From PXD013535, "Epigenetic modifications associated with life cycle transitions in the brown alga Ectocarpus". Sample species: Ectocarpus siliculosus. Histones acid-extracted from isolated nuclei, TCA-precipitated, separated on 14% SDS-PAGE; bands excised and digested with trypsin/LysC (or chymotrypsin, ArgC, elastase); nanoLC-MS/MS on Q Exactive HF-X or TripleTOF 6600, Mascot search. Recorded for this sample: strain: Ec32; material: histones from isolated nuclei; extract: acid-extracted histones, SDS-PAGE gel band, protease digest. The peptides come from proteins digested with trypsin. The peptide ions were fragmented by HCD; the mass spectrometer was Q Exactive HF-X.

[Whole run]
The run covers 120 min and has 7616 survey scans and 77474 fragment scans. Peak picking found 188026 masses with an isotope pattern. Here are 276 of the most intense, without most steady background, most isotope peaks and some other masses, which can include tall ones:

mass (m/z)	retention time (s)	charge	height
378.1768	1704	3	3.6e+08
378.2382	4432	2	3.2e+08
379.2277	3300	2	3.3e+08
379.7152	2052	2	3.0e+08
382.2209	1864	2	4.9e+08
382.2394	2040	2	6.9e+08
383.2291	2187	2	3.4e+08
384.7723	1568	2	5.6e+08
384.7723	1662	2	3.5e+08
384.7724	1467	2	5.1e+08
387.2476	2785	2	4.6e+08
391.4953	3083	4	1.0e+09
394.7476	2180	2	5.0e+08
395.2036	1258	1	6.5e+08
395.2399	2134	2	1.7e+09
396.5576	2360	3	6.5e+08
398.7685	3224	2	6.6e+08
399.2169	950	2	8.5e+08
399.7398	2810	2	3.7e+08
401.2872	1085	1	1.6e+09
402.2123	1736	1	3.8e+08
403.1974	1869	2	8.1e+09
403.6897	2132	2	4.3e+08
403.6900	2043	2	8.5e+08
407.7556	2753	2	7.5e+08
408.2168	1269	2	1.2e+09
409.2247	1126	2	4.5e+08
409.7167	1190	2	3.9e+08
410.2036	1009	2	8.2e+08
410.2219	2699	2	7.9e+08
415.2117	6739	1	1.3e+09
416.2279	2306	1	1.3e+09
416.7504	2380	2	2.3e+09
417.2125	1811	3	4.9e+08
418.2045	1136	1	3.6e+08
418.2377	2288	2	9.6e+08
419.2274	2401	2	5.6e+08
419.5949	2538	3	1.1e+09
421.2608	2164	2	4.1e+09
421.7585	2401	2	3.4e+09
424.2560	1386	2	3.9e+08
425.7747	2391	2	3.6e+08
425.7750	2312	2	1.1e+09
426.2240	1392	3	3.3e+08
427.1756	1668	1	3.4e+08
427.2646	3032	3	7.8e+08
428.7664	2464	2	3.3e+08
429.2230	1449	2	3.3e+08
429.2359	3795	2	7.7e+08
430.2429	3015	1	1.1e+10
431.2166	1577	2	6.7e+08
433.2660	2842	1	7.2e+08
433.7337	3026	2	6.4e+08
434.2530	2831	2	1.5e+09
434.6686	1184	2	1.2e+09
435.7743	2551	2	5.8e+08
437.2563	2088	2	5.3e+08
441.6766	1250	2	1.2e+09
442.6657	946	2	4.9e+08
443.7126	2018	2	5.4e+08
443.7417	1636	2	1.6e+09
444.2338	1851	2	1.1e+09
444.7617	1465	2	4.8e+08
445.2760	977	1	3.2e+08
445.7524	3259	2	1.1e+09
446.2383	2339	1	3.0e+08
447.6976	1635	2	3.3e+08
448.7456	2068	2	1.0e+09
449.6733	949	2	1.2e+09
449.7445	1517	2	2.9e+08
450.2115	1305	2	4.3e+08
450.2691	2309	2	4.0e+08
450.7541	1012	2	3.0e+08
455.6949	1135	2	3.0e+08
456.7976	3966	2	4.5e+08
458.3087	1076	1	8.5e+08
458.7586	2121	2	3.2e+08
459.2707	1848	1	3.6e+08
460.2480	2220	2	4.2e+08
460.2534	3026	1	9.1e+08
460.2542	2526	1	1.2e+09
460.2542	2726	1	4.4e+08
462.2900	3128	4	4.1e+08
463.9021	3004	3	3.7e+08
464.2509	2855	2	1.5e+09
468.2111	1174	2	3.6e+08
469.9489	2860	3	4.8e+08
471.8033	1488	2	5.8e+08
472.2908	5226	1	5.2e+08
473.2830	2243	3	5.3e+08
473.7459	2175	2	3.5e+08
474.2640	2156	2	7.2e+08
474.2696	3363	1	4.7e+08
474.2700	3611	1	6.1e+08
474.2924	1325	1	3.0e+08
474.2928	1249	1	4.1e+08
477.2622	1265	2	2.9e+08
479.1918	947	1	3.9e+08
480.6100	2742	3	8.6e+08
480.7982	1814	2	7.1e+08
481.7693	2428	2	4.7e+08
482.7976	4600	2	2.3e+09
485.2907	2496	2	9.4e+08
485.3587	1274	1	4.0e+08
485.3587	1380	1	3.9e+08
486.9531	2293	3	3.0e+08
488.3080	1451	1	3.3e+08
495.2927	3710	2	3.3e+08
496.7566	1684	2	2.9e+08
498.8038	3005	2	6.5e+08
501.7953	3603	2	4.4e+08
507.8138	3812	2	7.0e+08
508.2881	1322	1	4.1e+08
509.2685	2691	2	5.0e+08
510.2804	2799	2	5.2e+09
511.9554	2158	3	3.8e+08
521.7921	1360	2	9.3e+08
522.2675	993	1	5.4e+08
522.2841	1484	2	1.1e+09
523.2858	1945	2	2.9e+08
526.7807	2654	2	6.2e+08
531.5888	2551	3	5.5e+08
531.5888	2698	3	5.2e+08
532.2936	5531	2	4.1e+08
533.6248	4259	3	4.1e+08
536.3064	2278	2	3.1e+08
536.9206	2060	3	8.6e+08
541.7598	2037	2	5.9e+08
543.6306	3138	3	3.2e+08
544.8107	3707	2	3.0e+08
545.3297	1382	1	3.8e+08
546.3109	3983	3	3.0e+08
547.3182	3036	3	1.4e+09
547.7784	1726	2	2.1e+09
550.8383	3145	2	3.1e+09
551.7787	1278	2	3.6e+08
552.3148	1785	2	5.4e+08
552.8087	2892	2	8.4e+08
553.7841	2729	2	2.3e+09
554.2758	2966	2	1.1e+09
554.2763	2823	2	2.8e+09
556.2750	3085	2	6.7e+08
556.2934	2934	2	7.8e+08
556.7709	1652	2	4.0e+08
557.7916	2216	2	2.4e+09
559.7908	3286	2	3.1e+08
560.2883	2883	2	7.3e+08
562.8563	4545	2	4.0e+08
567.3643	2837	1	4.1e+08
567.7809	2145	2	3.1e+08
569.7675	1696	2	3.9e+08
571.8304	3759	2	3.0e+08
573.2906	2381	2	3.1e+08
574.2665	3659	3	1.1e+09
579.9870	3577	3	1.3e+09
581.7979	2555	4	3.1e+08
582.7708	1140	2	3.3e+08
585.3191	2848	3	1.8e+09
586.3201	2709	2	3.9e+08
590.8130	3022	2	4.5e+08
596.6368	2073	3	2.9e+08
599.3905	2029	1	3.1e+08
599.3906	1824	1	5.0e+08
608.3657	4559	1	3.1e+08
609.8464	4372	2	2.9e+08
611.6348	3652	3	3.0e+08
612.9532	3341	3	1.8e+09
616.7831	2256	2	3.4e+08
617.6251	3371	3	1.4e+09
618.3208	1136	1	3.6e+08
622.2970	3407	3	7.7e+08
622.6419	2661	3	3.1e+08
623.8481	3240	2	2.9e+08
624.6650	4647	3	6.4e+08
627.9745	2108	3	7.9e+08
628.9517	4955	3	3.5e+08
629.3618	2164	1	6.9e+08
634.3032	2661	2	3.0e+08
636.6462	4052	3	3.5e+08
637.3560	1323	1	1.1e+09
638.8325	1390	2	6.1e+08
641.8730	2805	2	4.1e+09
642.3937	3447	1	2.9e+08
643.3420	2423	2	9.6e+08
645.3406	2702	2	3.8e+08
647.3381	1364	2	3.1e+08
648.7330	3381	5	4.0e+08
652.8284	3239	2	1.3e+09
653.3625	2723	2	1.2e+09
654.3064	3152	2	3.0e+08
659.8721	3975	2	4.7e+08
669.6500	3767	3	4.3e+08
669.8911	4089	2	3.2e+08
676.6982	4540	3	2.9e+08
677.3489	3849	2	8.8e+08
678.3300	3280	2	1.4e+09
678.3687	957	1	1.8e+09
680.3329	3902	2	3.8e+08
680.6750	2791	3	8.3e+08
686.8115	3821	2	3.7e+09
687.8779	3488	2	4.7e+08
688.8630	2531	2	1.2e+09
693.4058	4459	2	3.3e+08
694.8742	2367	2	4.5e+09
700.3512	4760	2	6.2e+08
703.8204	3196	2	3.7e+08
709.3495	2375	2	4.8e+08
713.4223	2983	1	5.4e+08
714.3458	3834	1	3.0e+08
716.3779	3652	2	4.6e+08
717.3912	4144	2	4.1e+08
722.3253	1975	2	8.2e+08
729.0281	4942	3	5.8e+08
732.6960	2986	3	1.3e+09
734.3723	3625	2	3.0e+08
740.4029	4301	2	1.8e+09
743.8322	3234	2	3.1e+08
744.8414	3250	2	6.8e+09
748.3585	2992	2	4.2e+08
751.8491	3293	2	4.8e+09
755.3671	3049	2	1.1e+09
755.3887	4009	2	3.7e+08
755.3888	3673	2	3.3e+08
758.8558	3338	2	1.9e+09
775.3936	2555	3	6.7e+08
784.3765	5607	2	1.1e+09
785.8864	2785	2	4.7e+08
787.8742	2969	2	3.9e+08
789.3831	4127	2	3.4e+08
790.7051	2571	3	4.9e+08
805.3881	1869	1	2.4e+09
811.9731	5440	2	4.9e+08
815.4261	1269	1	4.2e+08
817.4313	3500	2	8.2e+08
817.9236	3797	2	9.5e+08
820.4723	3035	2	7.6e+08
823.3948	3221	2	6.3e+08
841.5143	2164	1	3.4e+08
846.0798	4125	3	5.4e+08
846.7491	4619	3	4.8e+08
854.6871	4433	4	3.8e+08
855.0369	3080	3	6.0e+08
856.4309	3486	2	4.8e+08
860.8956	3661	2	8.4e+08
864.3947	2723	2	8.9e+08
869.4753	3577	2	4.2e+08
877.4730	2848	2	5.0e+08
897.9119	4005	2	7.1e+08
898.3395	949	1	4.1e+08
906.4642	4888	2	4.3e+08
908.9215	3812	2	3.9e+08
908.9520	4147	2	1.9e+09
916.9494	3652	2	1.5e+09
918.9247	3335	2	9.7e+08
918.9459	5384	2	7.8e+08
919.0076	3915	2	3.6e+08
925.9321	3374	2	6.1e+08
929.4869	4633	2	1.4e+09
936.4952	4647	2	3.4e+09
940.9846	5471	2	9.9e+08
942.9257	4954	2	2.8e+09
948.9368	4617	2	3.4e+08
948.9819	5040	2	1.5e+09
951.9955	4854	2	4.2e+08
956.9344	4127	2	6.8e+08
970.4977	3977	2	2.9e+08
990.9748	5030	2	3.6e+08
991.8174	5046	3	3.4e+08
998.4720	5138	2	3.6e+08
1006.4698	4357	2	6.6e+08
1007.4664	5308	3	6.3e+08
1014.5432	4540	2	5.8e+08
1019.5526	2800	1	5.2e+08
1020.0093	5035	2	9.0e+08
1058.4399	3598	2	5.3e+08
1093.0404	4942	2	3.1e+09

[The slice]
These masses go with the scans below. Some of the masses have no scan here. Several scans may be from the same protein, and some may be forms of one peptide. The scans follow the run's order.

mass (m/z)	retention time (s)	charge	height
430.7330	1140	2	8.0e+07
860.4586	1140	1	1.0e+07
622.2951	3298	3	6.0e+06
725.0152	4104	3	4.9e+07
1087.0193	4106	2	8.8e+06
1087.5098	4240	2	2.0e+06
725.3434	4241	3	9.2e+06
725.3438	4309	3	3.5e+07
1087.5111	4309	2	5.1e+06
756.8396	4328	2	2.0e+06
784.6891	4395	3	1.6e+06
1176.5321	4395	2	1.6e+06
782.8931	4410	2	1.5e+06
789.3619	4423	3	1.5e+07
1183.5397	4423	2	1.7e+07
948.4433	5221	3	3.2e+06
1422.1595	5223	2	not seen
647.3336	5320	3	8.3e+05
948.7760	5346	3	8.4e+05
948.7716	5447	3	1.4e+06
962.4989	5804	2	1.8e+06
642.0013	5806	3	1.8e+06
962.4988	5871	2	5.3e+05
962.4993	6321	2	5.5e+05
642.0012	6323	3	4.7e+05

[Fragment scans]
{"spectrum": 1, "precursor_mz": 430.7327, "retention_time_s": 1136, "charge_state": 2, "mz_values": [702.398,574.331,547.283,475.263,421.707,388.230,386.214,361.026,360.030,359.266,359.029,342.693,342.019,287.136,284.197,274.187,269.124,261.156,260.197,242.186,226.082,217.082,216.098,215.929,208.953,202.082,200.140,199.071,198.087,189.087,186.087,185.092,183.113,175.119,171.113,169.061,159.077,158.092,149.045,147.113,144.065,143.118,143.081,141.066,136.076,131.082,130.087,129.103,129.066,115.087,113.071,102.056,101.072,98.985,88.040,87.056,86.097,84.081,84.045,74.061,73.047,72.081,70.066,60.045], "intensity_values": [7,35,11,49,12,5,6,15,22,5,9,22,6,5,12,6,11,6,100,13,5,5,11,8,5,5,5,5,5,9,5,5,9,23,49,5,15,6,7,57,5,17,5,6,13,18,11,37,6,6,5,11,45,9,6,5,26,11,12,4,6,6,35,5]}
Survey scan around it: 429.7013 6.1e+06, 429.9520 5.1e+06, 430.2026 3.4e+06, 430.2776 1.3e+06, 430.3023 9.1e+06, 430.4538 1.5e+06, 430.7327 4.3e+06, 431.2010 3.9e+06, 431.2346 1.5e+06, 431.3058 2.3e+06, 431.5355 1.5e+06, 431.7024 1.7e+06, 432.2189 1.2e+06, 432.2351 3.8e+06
Peptide call: ASQVSNVR
Conf.: 99%
Next best: none
Protein: Uncharacterized protein (Esi_0115_0034, D7FHY2)
Fragment ions:
imm(S) 60.045
imm(V) 72.081
imm(Q-17) 84.045
imm(N) 87.056
imm(Q) 101.072
a2 131.082
b2-18 141.066
y1-17 158.092
b2 159.077
y1 175.119
b3-18 269.124
y2 274.187
b3 287.136
y6-18^2 342.693
y3 388.230
y4 475.263
y5 574.331

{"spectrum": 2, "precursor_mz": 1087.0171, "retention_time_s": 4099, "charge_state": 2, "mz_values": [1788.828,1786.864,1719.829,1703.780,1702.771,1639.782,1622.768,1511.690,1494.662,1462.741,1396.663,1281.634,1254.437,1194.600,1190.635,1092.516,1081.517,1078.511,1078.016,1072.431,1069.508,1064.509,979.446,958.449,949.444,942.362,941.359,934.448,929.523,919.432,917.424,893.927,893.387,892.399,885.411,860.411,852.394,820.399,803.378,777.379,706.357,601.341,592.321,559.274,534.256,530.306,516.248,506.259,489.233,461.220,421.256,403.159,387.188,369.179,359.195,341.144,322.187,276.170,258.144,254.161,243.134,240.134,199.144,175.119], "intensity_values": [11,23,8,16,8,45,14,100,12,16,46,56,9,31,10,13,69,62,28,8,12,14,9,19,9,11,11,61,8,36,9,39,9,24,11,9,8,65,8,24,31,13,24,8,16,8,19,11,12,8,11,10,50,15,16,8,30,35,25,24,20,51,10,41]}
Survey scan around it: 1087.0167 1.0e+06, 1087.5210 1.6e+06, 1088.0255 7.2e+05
Peptide call: GSIEFKDDSLFNNNGNVFR
Conf.: 99%
Next best: none
Protein: Uncharacterized protein (Esi_0115_0034, D7FHY2)
Fragment ions:
y1 175.119
b3-18 240.134
IE internal 243.134
b3 258.144
FK internal 276.170
y2 322.187
a4 359.195
b4-18 369.179
b4 387.188
y3 421.256
a5 506.259
b5-18 516.248
b5 534.256
y5 592.321
y6 706.357
b7 777.379
y7-17 803.378
y7 820.399
y15-17^2 885.411
b8 892.399
y15^2 893.927
y8-17 917.424
y8 934.448
y16-18^2 949.444
y16^2 958.449
b9 979.446
precursor-18^2 1078.016
precursor-17^2 1078.511
y9 1081.517
b10 1092.516
y10 1194.600
y11 1281.634
y12 1396.663
y13-17 1494.662
y13 1511.690
y14-17 1622.768
y14 1639.782
y15 1786.864

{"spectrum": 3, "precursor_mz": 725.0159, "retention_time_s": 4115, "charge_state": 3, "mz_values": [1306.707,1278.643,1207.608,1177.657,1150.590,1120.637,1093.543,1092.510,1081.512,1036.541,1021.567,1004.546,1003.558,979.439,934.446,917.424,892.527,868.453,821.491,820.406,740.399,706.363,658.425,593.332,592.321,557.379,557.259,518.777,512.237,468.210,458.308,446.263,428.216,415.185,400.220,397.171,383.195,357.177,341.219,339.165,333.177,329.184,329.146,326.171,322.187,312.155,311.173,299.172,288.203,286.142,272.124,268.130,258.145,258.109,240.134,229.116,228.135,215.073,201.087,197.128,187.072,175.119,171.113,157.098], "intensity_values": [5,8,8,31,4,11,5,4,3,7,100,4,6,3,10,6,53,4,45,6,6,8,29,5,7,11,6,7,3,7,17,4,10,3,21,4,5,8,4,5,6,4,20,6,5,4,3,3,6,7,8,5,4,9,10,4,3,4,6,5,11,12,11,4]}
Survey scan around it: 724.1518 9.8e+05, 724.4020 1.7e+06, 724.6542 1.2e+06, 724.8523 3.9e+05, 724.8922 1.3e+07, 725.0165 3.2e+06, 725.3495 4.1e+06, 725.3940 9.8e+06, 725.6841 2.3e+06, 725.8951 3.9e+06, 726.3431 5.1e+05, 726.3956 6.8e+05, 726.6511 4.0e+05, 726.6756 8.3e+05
Same neutral mass as scan 2, at another charge and at about the same time. Shared peaks include that scan's b9, y1, y2, y5, y6, y7, y8 and y9.
Peptide call: GSIEFKDDSLFNNNGNVFR
Conf.: 90%
Next best: none
Protein: Uncharacterized protein (Esi_0115_0034, D7FHY2)
Fragment ions:
y1 175.119
b3-18 240.134
b3 258.145
y2 322.187
y5 592.321
y6 706.363
y7 820.406
y8-17 917.424
y8 934.446
b9 979.439
y9 1081.512
Further peaks fit a co-eluting peptide: AVAGGGPAQFFLGEK [z=2] - b2 171.113, b4 299.172, y3 333.177, y4 446.263, y5 593.332, y6 740.399, y7 868.453, y9 1036.541, y11 1150.590, y12 1207.608, y13 1278.643

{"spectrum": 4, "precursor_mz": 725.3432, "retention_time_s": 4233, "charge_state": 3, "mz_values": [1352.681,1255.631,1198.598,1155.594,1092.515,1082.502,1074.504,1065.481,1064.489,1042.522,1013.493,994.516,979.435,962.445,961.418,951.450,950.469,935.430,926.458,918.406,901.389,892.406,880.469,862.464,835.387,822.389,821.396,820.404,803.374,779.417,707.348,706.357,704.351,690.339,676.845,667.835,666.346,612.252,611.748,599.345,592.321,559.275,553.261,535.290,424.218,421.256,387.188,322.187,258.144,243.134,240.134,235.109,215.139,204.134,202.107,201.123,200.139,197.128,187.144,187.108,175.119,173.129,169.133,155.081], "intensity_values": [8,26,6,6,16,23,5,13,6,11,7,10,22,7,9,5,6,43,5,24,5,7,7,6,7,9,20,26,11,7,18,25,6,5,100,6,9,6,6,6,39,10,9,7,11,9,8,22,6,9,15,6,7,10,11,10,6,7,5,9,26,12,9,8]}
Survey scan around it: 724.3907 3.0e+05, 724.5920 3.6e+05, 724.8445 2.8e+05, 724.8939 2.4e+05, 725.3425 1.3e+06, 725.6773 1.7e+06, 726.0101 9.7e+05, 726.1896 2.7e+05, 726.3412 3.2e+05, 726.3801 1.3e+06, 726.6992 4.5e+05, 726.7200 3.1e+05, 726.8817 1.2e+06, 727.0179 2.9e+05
Compared with scan 3, this peptide measures about 0.98 Da heavier. Recurring here: scan 3's b3, b9, y1, y2 and y5. Shifted by that mass: scan 3's y6 to 707.348, y7 to 821.396, y8 to 935.430, y9 to 1082.502.
Peptide call: GSIEFKDDSLFNNN[Deamidated]GNVFR
Conf.: 85%
Next best: GSIEFKDDSLFN[Deamidated]NNGNVFR - 10%
The peaks do not settle the modification site.
Protein: Uncharacterized protein (Esi_0115_0034, D7FHY2)
Fragment ions under the best match:
SI-28 internal 173.129
y1 175.119
SI internal 201.123
IE-28 internal 215.139
b3-18 240.134
IE internal 243.134
b3 258.144
y2 322.187
b4 387.188
y3 421.256
y5 592.321
y6 707.348
y7 821.396
b8 892.406
y8-17 918.406
y8 935.430
b9-18 961.418
b9 979.435
y9-17 1065.481
b10-18 1074.504
y9 1082.502
b10 1092.515

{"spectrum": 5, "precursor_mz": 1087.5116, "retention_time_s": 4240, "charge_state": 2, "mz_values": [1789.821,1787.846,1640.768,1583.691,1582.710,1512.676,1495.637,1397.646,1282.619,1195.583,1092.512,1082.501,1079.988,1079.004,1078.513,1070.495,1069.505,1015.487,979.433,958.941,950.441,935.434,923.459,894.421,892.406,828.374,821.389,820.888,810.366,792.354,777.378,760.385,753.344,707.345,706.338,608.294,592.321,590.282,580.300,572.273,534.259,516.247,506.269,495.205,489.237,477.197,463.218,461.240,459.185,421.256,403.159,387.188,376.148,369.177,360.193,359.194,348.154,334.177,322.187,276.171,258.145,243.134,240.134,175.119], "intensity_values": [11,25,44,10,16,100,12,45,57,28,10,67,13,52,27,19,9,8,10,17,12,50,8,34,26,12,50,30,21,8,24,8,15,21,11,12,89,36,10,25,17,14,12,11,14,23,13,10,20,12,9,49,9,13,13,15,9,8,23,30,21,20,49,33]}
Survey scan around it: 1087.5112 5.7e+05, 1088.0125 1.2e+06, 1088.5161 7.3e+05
Same neutral mass as scan 4, in a different charge state and at about the same time. Recurring here: that scan's y1, y2, y3, y5, y6, y7, y8 and y9.
Peptide call: GSIEFKDDSLFNNN[Deamidated]GNVFR
Conf.: 99%
Next best: none
Protein: Uncharacterized protein (Esi_0115_0034, D7FHY2)
Fragment ions:
y1 175.119
b3-18 240.134
IE internal 243.134
b3 258.145
FK internal 276.171
y2 322.187
a4 359.194
b4-18 369.177
b4 387.188
y3 421.256
DSLF internal 463.218
b5-18 516.247
b5 534.259
y5 592.321
y6 707.345
b7 777.378
y14^2 820.888
y7 821.389
b8 892.406
y15^2 894.421
y8 935.434
y16^2 958.941
b9 979.433
y17^2 1015.487
precursor-18^2 1078.513
precursor-17^2 1079.004
y9 1082.501
b10 1092.512
y10 1195.583
y11 1282.619
y12 1397.646
y13-17 1495.637
y13 1512.676
b14 1582.710
y14 1640.768
y15 1787.846

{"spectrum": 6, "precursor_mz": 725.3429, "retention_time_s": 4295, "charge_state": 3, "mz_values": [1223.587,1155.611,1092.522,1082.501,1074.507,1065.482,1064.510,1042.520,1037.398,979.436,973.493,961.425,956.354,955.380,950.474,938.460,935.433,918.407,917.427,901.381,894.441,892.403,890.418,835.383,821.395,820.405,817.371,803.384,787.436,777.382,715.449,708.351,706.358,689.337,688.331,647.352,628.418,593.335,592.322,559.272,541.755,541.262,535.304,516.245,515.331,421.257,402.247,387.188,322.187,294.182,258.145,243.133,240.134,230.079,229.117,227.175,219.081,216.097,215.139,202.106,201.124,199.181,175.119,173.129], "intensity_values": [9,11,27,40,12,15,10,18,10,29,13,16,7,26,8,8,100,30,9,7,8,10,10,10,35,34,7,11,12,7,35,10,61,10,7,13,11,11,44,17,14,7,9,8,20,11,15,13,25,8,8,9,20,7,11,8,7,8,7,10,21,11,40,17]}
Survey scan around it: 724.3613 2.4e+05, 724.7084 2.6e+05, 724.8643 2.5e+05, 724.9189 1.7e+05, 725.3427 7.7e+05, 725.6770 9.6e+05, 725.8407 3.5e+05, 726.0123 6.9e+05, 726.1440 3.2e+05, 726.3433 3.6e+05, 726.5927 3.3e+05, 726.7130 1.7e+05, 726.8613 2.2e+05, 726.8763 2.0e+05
The same precursor as scan 4. A modification may sit on another residue here, which would move the fragments between the two sites. Recurring here: that scan's b10, y1, y2, y3, y5, y7, y8 and y9.
Peptide call: GSIEFKDDSLFNN[Deamidated]NGNVFR
Conf.: 55%
Next best: GSIEFKDDSLFN[Deamidated]NNGNVFR - 40%
The peaks do not settle the modification site.
Protein: Uncharacterized protein (Esi_0115_0034, D7FHY2)
Fragment ions under the best match:
SI-28 internal 173.129
y1 175.119
SI internal 201.124
IE-28 internal 215.139
NN[Deamidated] internal 230.079
b3-18 240.134
IE internal 243.133
b3 258.145
y2 322.187
b4 387.188
y3 421.257
b5-18 516.245
y4 535.304
y9^2 541.755
y5 592.322
y6-17 689.337
y6 706.358
b7 777.382
y7 821.395
b8 892.403
y8-17 918.407
y8 935.433
b9-18 961.425
b9 979.436
y9-17 1065.482
b10-18 1074.507
y9 1082.501
b10 1092.522

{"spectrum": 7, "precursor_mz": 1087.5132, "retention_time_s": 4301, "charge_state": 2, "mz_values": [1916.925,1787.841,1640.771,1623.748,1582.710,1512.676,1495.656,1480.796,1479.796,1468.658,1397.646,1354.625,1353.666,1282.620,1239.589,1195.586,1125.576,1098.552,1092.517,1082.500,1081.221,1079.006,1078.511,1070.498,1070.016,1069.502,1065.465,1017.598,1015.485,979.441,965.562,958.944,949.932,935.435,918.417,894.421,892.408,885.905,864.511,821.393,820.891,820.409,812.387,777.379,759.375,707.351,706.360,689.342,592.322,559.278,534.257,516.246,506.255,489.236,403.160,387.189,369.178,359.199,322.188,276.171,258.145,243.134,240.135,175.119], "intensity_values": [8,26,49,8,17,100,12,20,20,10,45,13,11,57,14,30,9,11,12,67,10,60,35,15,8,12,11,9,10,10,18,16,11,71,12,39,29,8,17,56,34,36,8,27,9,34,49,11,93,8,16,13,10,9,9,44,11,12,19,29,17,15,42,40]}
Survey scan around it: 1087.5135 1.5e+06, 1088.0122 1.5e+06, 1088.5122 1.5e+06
Same precursor as scan 5. The peaks in common include scan 5's y12, y13, y14, y14^2, y15, y15^2, y16^2 and y17^2.
Peptide call: GSIEFKDDSLFNNN[Deamidated]GNVFR
Conf.: 60%
Next best: GSIEFKDDSLFN[Deamidated]NNGNVFR - 25%; GSIEFKDDSLFNN[Deamidated]NGNVFR - 10%
The peaks do not settle the modification site.
Protein: Uncharacterized protein (Esi_0115_0034, D7FHY2)
Fragment ions under the best match:
y1 175.119
b3-18 240.135
IE internal 243.134
b3 258.145
FK internal 276.171
y2 322.188
b4-18 369.178
b4 387.189
b5-18 516.246
b5 534.257
y5 592.322
y6 707.351
b7-18 759.375
b7 777.379
y14^2 820.891
y7 821.393
y15-17^2 885.905
b8 892.408
y15^2 894.421
y8-17 918.417
y8 935.435
y16-18^2 949.932
y16^2 958.944
b9 979.441
y17^2 1015.485
precursor-18^2 1078.511
precursor-17^2 1079.006
y9 1082.500
b10 1092.517
y10 1195.586
b11 1239.589
y11 1282.620
y12 1397.646
y13-17 1495.656
y13 1512.676
b14 1582.710
y14-17 1623.748
y14 1640.771
y15 1787.841

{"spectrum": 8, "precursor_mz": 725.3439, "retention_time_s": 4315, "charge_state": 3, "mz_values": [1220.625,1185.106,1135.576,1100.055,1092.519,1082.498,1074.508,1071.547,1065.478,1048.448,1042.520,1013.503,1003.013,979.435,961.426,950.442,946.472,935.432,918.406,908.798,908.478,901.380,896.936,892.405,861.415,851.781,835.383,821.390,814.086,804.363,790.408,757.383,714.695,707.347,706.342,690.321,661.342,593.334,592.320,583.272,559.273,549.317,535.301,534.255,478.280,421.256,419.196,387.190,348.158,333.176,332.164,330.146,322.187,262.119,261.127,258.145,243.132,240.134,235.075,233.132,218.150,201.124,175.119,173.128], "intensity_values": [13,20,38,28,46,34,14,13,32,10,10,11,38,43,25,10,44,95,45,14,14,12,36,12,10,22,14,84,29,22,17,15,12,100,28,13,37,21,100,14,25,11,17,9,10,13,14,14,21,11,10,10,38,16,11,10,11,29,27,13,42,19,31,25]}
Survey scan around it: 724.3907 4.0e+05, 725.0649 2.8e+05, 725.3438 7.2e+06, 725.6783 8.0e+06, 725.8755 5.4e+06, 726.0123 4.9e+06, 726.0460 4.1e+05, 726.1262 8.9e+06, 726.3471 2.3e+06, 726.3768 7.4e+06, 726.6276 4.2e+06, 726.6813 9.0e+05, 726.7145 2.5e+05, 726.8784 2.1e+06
The same neutral mass as scan 5, at another charge. The peaks in common include scan 5's y1, y2, y3, y5, y6, y7, y8 and y9.
Peptide call: GSIEFKDDSLFNNN[Deamidated]GNVFR
Conf.: 99%
Next best: none
Protein: Uncharacterized protein (Esi_0115_0034, D7FHY2)
Fragment ions:
SI-28 internal 173.128
y1 175.119
SI internal 201.124
b3-18 240.134
IE internal 243.132
b3 258.145
FN internal 262.119
y2 322.187
b4 387.190
y3 421.256
b5 534.255
y4 535.301
y5 592.320
y6-17 690.321
y6 707.347
y7-17 804.363
y7 821.390
b8 892.405
y8-17 918.406
y8 935.432
b9-18 961.426
b9 979.435
y9-17 1065.478
b10-18 1074.508
y9 1082.498
b10 1092.519

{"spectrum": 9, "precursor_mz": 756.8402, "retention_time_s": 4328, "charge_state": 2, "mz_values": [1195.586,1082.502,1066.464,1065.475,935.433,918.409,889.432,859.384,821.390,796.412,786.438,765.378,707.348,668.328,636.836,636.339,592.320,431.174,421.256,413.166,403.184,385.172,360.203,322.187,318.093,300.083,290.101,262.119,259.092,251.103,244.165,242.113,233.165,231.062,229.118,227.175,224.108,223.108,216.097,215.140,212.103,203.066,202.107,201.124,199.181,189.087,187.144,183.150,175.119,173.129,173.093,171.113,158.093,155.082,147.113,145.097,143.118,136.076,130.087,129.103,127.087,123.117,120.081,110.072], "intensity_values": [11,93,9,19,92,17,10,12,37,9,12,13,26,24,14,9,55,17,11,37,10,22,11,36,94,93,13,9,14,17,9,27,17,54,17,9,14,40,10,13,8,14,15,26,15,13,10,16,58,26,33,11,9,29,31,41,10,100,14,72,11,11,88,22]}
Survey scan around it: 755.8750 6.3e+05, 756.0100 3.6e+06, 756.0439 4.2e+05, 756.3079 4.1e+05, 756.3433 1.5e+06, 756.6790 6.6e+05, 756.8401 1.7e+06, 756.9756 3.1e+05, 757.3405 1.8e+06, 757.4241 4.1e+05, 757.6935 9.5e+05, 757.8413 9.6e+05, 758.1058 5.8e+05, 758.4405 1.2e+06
Relative to scan 4, the neutral mass is about 661.34 Da lighter. Recurring here: scan 4's y1, y2, y3, y5, y6, y7, y8 and y9. Shifted by that mass: scan 4's b8 to 231.062 (b2 here), b9 to 318.093 (b3 here), b10 to 431.174 (b4 here).
Peptide call: DDSLFNNN[Deamidated]GNVFR
Conf.: 99%
Next best: none
Protein: Uncharacterized protein (Esi_0115_0034, D7FHY2)
Fragment ions:
imm(F) 120.081
y1-17 158.093
SL-28 internal 173.129
y1 175.119
SL internal 201.124
a2 203.066
b2 231.062
FN internal 262.119
a3 290.101
b3-18 300.083
b3 318.093
y2 322.187
a4 403.184
b4-18 413.166
y3 421.256
b4 431.174
y5 592.320
y6 707.348
y7 821.390
y8-17 918.409
y8 935.433
y9-17 1065.475
y9 1082.502
y10 1195.586

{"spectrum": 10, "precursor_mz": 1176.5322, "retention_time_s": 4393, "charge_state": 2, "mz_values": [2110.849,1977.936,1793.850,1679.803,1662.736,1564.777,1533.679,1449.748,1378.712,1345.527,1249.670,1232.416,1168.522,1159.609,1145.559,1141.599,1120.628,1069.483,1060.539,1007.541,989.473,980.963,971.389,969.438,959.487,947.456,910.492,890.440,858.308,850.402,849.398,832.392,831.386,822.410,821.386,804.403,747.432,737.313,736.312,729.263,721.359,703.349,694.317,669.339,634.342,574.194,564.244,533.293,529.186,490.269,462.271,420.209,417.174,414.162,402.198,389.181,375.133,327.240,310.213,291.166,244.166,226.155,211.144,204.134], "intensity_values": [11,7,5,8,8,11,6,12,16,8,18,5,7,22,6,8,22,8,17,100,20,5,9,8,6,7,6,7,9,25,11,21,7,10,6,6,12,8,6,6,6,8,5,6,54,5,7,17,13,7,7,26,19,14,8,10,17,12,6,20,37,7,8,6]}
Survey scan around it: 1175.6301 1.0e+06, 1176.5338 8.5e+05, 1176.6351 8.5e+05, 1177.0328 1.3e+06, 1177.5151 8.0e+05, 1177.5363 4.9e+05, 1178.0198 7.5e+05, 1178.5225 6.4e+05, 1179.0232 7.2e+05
Peptide call: VDC[Carbamidomethyl]PSNDDAEELPYITIESGK
Conf.: 99%
Next best: none
Protein: Uncharacterized protein (Esi_0115_0034, D7FHY2)
Fragment ions:
y2 204.134
LP internal 211.144
y3 291.166
b3 375.133
y4-18 402.198
PSND internal 414.162
y4 420.209
PSNDD internal 529.186
y5 533.293
y6 634.342
y7 747.432
y8 910.492
y18-17^2 980.963
y18^2 989.473
y9 1007.541
y19^2 1069.483
y10 1120.628
y11 1249.670
b12 1345.527
y12 1378.712
y13 1449.748
y14 1564.777
y15 1679.803
y16 1793.850
y18 1977.936

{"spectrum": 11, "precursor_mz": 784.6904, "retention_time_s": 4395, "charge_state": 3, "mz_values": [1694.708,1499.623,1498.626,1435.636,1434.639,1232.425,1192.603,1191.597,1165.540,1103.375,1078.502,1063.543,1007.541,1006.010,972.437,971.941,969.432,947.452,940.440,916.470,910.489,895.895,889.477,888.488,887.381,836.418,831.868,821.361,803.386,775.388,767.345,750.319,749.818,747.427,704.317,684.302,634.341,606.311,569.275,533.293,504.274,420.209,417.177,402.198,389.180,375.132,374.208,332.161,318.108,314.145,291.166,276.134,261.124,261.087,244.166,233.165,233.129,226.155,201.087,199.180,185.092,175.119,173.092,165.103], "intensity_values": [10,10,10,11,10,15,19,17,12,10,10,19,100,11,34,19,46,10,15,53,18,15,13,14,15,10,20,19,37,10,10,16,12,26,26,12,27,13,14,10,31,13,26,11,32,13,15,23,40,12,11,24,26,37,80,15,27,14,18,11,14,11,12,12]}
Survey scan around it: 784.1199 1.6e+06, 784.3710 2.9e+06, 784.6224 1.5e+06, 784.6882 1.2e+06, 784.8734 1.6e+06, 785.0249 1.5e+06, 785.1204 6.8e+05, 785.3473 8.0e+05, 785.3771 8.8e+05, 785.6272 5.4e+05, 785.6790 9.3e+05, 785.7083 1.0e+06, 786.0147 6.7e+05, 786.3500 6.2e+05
Same neutral mass as scan 10, at another charge and at about the same time. The peaks in common include scan 10's b3, y3, y4, y5, y6, y7, y8 and y9.
Peptide call: VDC[Carbamidomethyl]PSNDDAEELPYITIESGK
Conf.: 99%
Next best: none
Protein: Uncharacterized protein (Esi_0115_0034, D7FHY2)
Fragment ions:
y3 291.166
LPY internal 374.208
b3 375.132
y4-18 402.198
y4 420.209
y9^2 504.274
y5 533.293
y6 634.341
y7 747.427
y8 910.489
y9 1007.541
b11 1232.425

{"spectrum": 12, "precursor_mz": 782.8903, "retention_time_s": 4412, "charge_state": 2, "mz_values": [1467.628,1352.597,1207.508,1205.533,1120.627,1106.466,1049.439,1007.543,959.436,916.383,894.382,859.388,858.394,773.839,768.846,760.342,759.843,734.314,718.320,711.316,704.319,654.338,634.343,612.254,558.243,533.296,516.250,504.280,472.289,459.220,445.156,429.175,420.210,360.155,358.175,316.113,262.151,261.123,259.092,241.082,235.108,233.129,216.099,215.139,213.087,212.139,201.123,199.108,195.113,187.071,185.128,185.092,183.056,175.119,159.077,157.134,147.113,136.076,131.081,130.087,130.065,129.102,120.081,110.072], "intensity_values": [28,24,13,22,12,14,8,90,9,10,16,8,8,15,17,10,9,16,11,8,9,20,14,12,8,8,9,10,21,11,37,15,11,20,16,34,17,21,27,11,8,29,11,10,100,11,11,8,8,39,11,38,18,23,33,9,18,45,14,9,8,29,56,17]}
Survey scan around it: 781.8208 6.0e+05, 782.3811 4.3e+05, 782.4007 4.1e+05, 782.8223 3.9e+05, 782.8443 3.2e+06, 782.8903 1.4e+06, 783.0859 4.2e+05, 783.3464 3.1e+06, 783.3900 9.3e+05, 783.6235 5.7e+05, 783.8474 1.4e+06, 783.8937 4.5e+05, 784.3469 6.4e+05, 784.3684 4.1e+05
Compared with scan 11, the neutral mass is about 787.28 Da lighter. The peaks in common include that scan's y4, y5, y6, y9 and y9^2.
Peptide call: DAEELPYITIESGK
Conf.: 99%
Next best: none
Protein: Uncharacterized protein (Esi_0115_0034, D7FHY2)
Fragment ions:
y1-18 129.102
y1-17 130.087
imm(Y) 136.076
y1 147.113
a2 159.077
b2 187.071
b3 316.113
y4 420.210
b4 445.156
y9^2 504.280
y5 533.296
b5 558.243
y6 634.343
y9 1007.543
y10 1120.627

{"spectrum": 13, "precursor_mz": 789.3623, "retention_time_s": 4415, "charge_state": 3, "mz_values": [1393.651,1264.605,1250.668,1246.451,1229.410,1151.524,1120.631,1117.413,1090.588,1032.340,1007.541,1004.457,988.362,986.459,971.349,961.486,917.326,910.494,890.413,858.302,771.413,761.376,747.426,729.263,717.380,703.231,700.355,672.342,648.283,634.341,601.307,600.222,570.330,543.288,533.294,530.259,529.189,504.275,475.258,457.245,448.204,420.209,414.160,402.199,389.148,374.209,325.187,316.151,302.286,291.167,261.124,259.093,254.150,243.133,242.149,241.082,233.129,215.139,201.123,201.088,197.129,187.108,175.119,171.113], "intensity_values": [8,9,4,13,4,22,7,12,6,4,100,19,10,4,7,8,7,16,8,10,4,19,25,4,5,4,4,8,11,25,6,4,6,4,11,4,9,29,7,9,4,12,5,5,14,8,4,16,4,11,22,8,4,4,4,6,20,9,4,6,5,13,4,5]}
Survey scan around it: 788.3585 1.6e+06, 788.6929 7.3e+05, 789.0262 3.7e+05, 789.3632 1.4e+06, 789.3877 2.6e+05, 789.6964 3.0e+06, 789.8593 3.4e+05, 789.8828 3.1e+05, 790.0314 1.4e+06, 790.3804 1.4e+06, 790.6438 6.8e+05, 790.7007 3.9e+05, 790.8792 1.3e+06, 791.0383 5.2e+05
Peptide call: no reliable match

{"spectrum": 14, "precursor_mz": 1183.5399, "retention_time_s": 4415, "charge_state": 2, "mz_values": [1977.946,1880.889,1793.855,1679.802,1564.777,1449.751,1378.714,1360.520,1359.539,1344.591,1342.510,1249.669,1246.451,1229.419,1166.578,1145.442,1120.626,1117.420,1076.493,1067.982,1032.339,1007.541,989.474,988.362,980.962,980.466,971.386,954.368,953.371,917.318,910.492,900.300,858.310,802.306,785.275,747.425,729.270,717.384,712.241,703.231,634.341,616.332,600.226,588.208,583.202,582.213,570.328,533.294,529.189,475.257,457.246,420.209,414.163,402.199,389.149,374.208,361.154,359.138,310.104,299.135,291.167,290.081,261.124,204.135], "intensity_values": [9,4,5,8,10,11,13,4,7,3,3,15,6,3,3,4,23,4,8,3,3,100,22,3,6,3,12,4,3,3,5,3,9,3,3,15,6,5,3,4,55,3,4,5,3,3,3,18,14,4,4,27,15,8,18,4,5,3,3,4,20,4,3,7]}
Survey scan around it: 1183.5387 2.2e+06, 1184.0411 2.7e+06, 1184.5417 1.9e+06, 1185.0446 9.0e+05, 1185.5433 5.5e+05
Relative to scan 10, the neutral mass is about 14.02 Da heavier. Recurring here: scan 10's y11, y12, y13, y14, y15, y16, y18 and y18^2. Moved by the same mass, divided by the ion's charge: that scan's b3 to 389.149, b12 to 1359.539, y19^2 to 1076.493.
Peptide call: VDC[Propionamide]PSNDDAEELPYITIESGK
Conf.: 90%
Next best: none
Protein: Uncharacterized protein (Esi_0115_0034, D7FHY2)
Fragment ions:
y2 204.135
PY internal 261.124
DC[Propionamide] internal 290.081
y3 291.167
PSN internal 299.135
C[Propionamide]PS internal 359.138
a3 361.154
LPY internal 374.208
b3 389.149
y4-18 402.199
PSND internal 414.163
y4 420.209
PYIT internal 475.257
PSNDD internal 529.189
y5 533.294
PSNDDA internal 600.226
y6-18 616.332
y6 634.341
PYITIE internal 717.384
y7 747.425
b7-17 785.275
b7 802.306
b8-17 900.300
y8 910.492
y18-18^2 980.466
y18-17^2 980.962
b9 988.362
y18^2 989.474
y9 1007.541
y19-17^2 1067.982
y19^2 1076.493
b10 1117.420
y10 1120.626
b11-17 1229.419
b11 1246.451
y11 1249.669
b12-17 1342.510
b12 1359.539
y12 1378.714
y13 1449.751
y14 1564.777
y15 1679.802
y16 1793.855
y17 1880.889
y18 1977.946

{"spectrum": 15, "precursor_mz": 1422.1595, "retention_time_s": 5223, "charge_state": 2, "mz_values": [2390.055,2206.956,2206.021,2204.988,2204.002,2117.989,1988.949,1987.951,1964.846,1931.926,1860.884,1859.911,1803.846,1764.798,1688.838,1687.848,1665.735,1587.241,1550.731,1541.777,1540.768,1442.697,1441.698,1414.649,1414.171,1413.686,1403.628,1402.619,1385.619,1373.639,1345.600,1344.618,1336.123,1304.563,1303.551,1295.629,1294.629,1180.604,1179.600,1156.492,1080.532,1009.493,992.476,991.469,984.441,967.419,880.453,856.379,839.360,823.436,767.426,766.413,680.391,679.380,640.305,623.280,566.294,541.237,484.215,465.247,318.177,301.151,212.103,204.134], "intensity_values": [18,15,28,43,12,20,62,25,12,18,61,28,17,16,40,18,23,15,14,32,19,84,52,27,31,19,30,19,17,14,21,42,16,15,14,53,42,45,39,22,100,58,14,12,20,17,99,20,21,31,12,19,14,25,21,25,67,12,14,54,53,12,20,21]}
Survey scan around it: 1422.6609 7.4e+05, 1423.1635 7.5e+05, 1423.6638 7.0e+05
Peptide call: VGPNSGQSEGAGDFVFDVAEGGSLTFNGK
Conf.: 99%
Next best: none
Protein: Uncharacterized protein (Esi_0115_0034, D7FHY2)
Fragment ions:
y2 204.134
PN internal 212.103
y3-17 301.151
y3 318.177
y4 465.247
PNSGQ internal 484.215
y5 566.294
b7-17 623.280
b7 640.305
y6 679.380
y7 766.413
y8 823.436
b9-17 839.360
b9 856.379
y9 880.453
b11-17 967.419
b11 984.441
y10-17 992.476
y10 1009.493
y11 1080.532
b13 1156.492
y12 1179.600
y12 iso1 1180.604
y13 1294.629
y13 iso1 1295.629
b14 1303.551
b14 iso1 1304.563
b15 1402.619
b15 iso1 1403.628
y14 1441.698
y14 iso1 1442.697
y15 1540.768
y15 iso1 1541.777
y16 1687.848
y20 1987.951
y22 2204.002

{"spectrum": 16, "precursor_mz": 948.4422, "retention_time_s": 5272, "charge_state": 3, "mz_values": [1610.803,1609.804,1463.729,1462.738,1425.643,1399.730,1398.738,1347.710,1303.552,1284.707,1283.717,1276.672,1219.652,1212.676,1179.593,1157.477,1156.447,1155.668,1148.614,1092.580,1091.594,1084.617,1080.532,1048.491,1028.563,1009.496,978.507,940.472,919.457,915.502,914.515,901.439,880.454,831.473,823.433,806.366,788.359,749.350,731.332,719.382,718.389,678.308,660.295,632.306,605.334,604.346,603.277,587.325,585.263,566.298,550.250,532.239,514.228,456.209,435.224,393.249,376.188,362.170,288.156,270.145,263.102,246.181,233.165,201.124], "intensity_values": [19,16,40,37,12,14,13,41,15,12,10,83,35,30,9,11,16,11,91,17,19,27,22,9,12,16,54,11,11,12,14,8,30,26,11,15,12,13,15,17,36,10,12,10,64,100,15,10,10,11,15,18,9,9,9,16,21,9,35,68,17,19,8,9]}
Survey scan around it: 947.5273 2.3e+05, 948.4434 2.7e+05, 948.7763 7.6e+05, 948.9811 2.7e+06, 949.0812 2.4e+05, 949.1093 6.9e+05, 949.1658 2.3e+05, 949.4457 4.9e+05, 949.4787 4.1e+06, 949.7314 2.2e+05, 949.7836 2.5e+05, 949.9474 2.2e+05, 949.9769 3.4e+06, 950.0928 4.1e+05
Same neutral mass as scan 15, in a different charge state. Recurring here: scan 15's b14, y5, y8, y9, y10, y11 and y12.
Peptide call: VGPNSGQSEGAGDFVFDVAEGGSLTFNGK
Conf.: 90%
Next best: none
Protein: Uncharacterized protein (Esi_0115_0034, D7FHY2)
Fragment ions:
y5 566.298
y8 823.433
y9 880.454
y10 1009.496
y11 1080.532
y12 1179.593
b14 1303.552
Further peaks fit a co-eluting peptide: SSIFDAGAGIM[Oxidation]LNPNFVK [z=2] - y2 246.181, b3 288.156, y3 393.249, b4 435.224, b5 550.250, y5 604.346, b7 678.308, y6 718.389, b8 749.350, b9 806.366, y7 831.473, b10 919.457, y8 978.507, y9 1091.594, y10 1148.614, y11 1219.652, y12 1276.672, y13 1347.710, y14 1462.738, y15 1609.804

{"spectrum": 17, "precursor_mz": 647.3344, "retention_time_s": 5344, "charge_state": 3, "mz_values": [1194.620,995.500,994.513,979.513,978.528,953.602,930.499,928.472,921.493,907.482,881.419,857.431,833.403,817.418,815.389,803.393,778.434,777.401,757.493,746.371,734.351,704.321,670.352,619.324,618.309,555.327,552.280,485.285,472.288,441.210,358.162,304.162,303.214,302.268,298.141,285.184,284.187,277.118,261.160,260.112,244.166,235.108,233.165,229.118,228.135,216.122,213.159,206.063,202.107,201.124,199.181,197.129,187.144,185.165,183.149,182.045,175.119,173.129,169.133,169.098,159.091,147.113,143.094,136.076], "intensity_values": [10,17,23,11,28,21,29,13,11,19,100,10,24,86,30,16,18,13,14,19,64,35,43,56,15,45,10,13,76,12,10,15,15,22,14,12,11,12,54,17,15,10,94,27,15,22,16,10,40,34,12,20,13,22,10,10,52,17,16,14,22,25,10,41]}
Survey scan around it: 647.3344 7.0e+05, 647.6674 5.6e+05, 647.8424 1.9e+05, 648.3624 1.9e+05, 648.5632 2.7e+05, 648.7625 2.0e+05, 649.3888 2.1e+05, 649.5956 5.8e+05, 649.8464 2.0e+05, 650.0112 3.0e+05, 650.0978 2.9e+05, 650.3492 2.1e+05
Peptide call: FIVEEGASLIFDM[Oxidation]PVTR
Conf.: 99%
Next best: none
Protein: Uncharacterized protein (Esi_0115_0034, D7FHY2)
Fragment ions:
PV-28 internal 169.133
SL-28 internal 173.129
y1 175.119
IV-28 internal 185.165
PV internal 197.129
SL internal 201.124
IV internal 213.159
y4-17^2 228.135
VE internal 229.118
a2 233.165
b2 261.160
VEE internal 358.162
y7^2 441.210
y4 472.288
y5-64 555.327
b5 618.309
y5 619.324
y6-64 670.352
y6 734.351
b7 746.371
b8-18 815.389
y7-64 817.418
b8 833.403
y7 881.419
b9-18 928.472
y8-64 930.499
y10 1194.620

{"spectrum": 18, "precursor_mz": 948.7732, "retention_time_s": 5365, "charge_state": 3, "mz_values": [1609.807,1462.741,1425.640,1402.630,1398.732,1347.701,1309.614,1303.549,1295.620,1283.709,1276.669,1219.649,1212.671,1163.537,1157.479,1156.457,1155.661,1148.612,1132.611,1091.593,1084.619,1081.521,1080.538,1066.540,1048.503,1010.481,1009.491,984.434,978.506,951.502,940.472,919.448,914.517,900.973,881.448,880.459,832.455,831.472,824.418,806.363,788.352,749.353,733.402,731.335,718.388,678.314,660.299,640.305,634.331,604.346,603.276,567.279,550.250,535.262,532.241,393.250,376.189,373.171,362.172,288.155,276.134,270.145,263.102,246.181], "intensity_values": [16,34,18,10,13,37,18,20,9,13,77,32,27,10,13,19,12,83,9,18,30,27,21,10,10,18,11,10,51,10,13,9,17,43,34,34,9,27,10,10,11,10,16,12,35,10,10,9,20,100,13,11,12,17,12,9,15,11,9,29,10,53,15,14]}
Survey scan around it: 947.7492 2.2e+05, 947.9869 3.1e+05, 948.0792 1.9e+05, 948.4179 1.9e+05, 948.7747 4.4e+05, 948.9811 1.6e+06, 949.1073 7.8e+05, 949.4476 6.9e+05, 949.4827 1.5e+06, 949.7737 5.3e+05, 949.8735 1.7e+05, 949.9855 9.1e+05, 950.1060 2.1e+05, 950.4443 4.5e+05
Compared with scan 16, this peptide measures about 0.99 Da heavier. Recurring here: that scan's b14. Moved by the same mass: scan 16's y5 to 567.279, y8 to 824.418, y9 to 881.448, y10 to 1010.481, y11 to 1081.521.
Peptide call: VGPNSGQSEGAGDFVFDVAEGGSLTFN[Deamidated]GK
Conf.: 65%
Next best: none
Protein: Uncharacterized protein (Esi_0115_0034, D7FHY2), if the peptide is right
Fragment ions:
y5-17 550.250
y5 567.279
b7 640.305
y8 824.418
y9 881.448
b11 984.434
y10 1010.481
y11 1081.521
y13 1295.620
b14 1303.549
b15 1402.630
y14-17 1425.640

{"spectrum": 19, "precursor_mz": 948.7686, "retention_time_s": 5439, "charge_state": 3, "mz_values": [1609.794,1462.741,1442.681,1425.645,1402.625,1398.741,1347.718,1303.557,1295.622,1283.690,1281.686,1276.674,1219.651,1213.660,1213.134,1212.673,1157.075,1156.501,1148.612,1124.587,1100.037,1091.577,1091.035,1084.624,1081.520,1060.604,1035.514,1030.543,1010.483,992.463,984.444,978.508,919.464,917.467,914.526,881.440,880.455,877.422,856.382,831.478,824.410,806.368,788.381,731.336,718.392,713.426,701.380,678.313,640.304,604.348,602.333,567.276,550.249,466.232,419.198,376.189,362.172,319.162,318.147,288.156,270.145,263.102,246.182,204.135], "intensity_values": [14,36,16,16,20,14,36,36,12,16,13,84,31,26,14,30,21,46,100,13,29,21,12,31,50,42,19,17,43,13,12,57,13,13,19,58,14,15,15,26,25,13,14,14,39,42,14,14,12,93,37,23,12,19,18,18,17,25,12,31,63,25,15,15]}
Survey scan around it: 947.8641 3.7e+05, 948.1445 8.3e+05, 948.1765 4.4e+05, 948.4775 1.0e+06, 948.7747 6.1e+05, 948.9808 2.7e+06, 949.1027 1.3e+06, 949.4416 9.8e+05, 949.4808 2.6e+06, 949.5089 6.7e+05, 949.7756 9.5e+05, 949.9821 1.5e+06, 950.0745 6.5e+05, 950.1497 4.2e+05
Compared with scan 16, the neutral mass is about 0.98 Da heavier. Shared peaks include scan 16's b14. Moved by the same mass: scan 16's y5 to 567.276, y8 to 824.410, y9 to 881.440, y10 to 1010.483, y11 to 1081.520.
Peptide call: VGPNSGQSEGAGDFVFDVAEGGSLTFN[Deamidated]GK
Conf.: 99%
Next best: none
Protein: Uncharacterized protein (Esi_0115_0034, D7FHY2)
Fragment ions:
y2 204.135
y3 319.162
DFV internal 362.172
y4 466.232
y5-17 550.249
y5 567.276
b7 640.304
y8 824.410
b9 856.382
y9 881.440
b11 984.444
y10-18 992.463
y10 1010.483
y11 1081.520
b13 1156.501
y13 1295.622
b14 1303.557
b15 1402.625
y14-17 1425.645
y14 1442.681

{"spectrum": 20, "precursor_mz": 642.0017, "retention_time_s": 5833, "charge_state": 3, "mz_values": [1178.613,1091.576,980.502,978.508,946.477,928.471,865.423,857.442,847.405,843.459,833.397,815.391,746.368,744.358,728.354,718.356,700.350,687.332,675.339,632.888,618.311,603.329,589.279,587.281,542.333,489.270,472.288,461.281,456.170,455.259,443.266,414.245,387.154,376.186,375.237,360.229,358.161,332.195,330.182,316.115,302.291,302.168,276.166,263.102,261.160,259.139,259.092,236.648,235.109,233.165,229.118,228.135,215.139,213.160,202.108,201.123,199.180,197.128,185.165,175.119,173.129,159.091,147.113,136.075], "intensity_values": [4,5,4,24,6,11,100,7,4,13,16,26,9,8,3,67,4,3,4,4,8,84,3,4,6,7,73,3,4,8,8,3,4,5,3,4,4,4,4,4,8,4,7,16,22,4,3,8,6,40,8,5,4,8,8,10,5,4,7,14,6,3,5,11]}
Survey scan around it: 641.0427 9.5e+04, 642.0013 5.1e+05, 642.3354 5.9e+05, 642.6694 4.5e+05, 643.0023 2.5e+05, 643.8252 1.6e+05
Compared with scan 17, the neutral mass is about 16.00 Da lighter. Shared peaks include that scan's b2, b5, b7, b8, y1 and y4. Moved by the same mass: scan 17's y5 to 603.329, y6 to 718.356, y7 to 865.423, y10 to 1178.613.
Peptide call: FIVEEGASLIFDMPVTR
Conf.: 99%
Next best: none
Protein: Uncharacterized protein (Esi_0115_0034, D7FHY2)
Fragment ions:
SL-28 internal 173.129
y1 175.119
IV-28 internal 185.165
PV internal 197.128
SL internal 201.123
IV internal 213.160
y4-17^2 228.135
VE internal 229.118
a2 233.165
FD-28 internal 235.109
y4^2 236.648
EE internal 259.092
y2-17 259.139
b2 261.160
FD internal 263.102
y2 276.166
y5^2 302.168
EEG internal 316.115
VEE internal 358.161
b3 360.229
y3 375.237
IFD internal 376.186
EEGA internal 387.154
y4-17 455.259
y4 472.288
b4 489.270
y5 603.329
b5 618.311
b6 675.339
y6-18 700.350
y6 718.356
b7-18 728.354
b7 746.368
b8-18 815.391
b8 833.397
y7-18 847.405
y7 865.423
b9-18 928.471
b9 946.477
y8 978.508
y9 1091.576
y10 1178.613

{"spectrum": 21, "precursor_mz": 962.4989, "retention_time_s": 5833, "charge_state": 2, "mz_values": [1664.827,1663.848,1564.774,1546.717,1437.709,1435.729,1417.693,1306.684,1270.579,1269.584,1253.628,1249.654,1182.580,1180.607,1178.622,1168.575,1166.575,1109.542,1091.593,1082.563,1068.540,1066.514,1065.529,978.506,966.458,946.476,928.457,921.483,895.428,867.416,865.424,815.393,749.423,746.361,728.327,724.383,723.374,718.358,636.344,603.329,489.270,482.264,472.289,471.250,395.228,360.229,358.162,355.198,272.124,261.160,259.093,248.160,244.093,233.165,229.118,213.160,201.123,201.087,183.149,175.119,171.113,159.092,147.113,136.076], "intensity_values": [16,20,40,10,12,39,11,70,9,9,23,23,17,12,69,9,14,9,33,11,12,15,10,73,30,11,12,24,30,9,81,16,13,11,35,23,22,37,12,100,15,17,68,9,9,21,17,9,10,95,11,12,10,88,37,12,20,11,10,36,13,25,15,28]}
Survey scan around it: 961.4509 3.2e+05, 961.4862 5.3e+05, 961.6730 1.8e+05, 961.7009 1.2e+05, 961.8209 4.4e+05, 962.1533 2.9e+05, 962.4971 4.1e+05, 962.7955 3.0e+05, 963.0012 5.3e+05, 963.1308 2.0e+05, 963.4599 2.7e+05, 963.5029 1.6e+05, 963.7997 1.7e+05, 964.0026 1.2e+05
The same neutral mass as scan 20, in a different charge state and at about the same time. Recurring here: scan 20's y1, y4, y5, y6, y7, y8, y9 and y10.
Peptide call: FIVEEGASLIFDMPVTR
Conf.: 99%
Next best: none
Protein: Uncharacterized protein (Esi_0115_0034, D7FHY2)
Fragment ions:
y1 175.119
SL internal 201.123
IV internal 213.160
VE internal 229.118
a2 233.165
EE internal 259.093
b2 261.160
VEE internal 358.162
b3 360.229
y4 472.289
b4 489.270
y5 603.329
y6 718.358
b8-18 815.393
y7 865.424
b9 946.476
y8 978.506
y9 1091.593
y10 1178.622
y11 1249.654
y12 1306.684
y13 1435.729
y14 1564.774
y15 1663.848

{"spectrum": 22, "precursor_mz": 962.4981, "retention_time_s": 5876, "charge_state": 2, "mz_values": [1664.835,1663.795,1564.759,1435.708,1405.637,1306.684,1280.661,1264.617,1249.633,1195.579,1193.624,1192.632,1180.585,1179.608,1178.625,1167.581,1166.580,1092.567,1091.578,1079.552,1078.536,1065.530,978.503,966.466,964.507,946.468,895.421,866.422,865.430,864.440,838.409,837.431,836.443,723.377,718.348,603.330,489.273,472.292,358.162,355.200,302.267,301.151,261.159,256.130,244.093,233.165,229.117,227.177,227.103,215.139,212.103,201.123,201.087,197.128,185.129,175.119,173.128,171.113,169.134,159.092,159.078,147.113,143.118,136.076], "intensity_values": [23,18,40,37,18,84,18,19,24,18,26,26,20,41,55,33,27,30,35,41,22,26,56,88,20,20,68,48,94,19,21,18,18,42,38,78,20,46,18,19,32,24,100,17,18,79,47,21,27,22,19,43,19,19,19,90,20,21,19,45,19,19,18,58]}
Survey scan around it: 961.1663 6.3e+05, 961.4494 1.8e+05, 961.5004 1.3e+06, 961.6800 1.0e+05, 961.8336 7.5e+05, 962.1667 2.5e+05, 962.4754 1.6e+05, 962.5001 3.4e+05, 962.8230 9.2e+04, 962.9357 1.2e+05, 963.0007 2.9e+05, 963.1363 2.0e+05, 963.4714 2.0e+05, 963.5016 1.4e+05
Same precursor as scan 21. Recurring here: that scan's y6, y7, y8, y9, y10, y12, y13 and y14.
Peptide call: FIVEEGASLIFDMPVTR
Conf.: 99%
Next best: none
Protein: Uncharacterized protein (Esi_0115_0034, D7FHY2)
Fragment ions:
y1 175.119
a2 233.165
b2 261.159
VEE internal 358.162
y4 472.292
b4 489.273
y5 603.330
y6 718.348
y7 865.430
y8 978.503
y9 1091.578
y10 1178.625
y12 1306.684
y13 1435.708
y14 1564.759

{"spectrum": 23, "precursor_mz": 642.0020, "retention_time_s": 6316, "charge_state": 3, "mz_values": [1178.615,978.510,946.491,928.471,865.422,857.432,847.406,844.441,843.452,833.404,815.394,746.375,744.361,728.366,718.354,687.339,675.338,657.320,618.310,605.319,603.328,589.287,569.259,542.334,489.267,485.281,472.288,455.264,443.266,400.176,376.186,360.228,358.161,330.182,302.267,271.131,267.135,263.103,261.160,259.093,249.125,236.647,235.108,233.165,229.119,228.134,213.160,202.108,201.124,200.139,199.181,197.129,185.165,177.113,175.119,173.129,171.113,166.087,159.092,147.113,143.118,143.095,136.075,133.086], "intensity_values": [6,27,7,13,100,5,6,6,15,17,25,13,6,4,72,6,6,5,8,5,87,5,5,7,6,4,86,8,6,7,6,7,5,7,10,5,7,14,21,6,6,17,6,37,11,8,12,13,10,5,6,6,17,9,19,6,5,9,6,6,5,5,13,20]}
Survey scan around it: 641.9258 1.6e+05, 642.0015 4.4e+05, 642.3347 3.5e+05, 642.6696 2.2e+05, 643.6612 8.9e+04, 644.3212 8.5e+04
Same precursor as scan 20, but 8 min later. Shared peaks include scan 20's y1, y4, y4^2, y5, y6, y7, y8 and y10.
Peptide call: FIVEEGASLIFDMPVTR
Conf.: 99%
Next best: none
Protein: Uncharacterized protein (Esi_0115_0034, D7FHY2)
Fragment ions:
SL-28 internal 173.129
y1 175.119
IV-28 internal 185.165
PV internal 197.129
SL internal 201.124
IV internal 213.160
y4-17^2 228.134
VE internal 229.119
a2 233.165
FD-28 internal 235.108
y4^2 236.647
EE internal 259.093
b2 261.160
FD internal 263.103
VEE internal 358.161
b3 360.228
IFD internal 376.186
y4-17 455.264
y4 472.288
b4 489.267
y5 603.328
b5 618.310
b6-18 657.320
b6 675.338
y6 718.354
b7-18 728.366
b7 746.375
b8-18 815.394
b8 833.404
y7-18 847.406
y7 865.422
b9-18 928.471
b9 946.491
y8 978.510
y10 1178.615

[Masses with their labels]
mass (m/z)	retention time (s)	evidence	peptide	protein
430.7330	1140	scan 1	ASQVSNVR	Uncharacterized protein (D7FHY2)
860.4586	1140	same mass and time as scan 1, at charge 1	ASQVSNVR	Uncharacterized protein (D7FHY2)
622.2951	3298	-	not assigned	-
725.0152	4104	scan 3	GSIEFKDDSLFNNNGNVFR	Uncharacterized protein (D7FHY2)
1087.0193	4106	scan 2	GSIEFKDDSLFNNNGNVFR	Uncharacterized protein (D7FHY2)
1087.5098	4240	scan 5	GSIEFKDDSLFNNN[Deamidated]GNVFR	Uncharacterized protein (D7FHY2)
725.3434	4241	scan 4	GSIEFKDDSLFNNN[Deamidated]GNVFR (site uncertain)	Uncharacterized protein (D7FHY2)
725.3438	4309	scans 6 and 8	GSIEFKDDSLFNNN[Deamidated]GNVFR	Uncharacterized protein (D7FHY2)
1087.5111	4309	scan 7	GSIEFKDDSLFNNN[Deamidated]GNVFR (site uncertain)	Uncharacterized protein (D7FHY2)
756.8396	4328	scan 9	DDSLFNNN[Deamidated]GNVFR	Uncharacterized protein (D7FHY2)
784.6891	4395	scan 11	VDC[Carbamidomethyl]PSNDDAEELPYITIESGK	Uncharacterized protein (D7FHY2)
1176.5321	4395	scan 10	VDC[Carbamidomethyl]PSNDDAEELPYITIESGK	Uncharacterized protein (D7FHY2)
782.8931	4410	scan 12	DAEELPYITIESGK	Uncharacterized protein (D7FHY2)
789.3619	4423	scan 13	not assigned	-
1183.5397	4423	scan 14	VDC[Propionamide]PSNDDAEELPYITIESGK	Uncharacterized protein (D7FHY2)
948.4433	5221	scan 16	VGPNSGQSEGAGDFVFDVAEGGSLTFNGK	Uncharacterized protein (D7FHY2)
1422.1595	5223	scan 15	VGPNSGQSEGAGDFVFDVAEGGSLTFNGK	Uncharacterized protein (D7FHY2)
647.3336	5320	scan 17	FIVEEGASLIFDM[Oxidation]PVTR	Uncharacterized protein (D7FHY2)
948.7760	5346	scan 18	VGPNSGQSEGAGDFVFDVAEGGSLTFN[Deamidated]GK (uncertain)	Uncharacterized protein (D7FHY2), if the peptide is right
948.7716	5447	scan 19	VGPNSGQSEGAGDFVFDVAEGGSLTFN[Deamidated]GK	Uncharacterized protein (D7FHY2)
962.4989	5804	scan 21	FIVEEGASLIFDMPVTR	Uncharacterized protein (D7FHY2)
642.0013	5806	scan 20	FIVEEGASLIFDMPVTR	Uncharacterized protein (D7FHY2)
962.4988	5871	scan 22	FIVEEGASLIFDMPVTR	Uncharacterized protein (D7FHY2)
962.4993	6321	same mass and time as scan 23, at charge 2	FIVEEGASLIFDMPVTR	Uncharacterized protein (D7FHY2)
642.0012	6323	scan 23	FIVEEGASLIFDMPVTR	Uncharacterized protein (D7FHY2)

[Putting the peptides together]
- Scans 1, 2, 3, 4, 5, 6, 7, 8, 9, 10, 11, 12, 14, 15, 16, 17, 19, 20, 21, 22 and 23: 7 peptides of Uncharacterized protein (Esi_0115_0034, D7FHY2). These scans cover residues 50-70, 88-133, 136-143 and 150-168 of its 396 residues. Scan 18 may belong here too.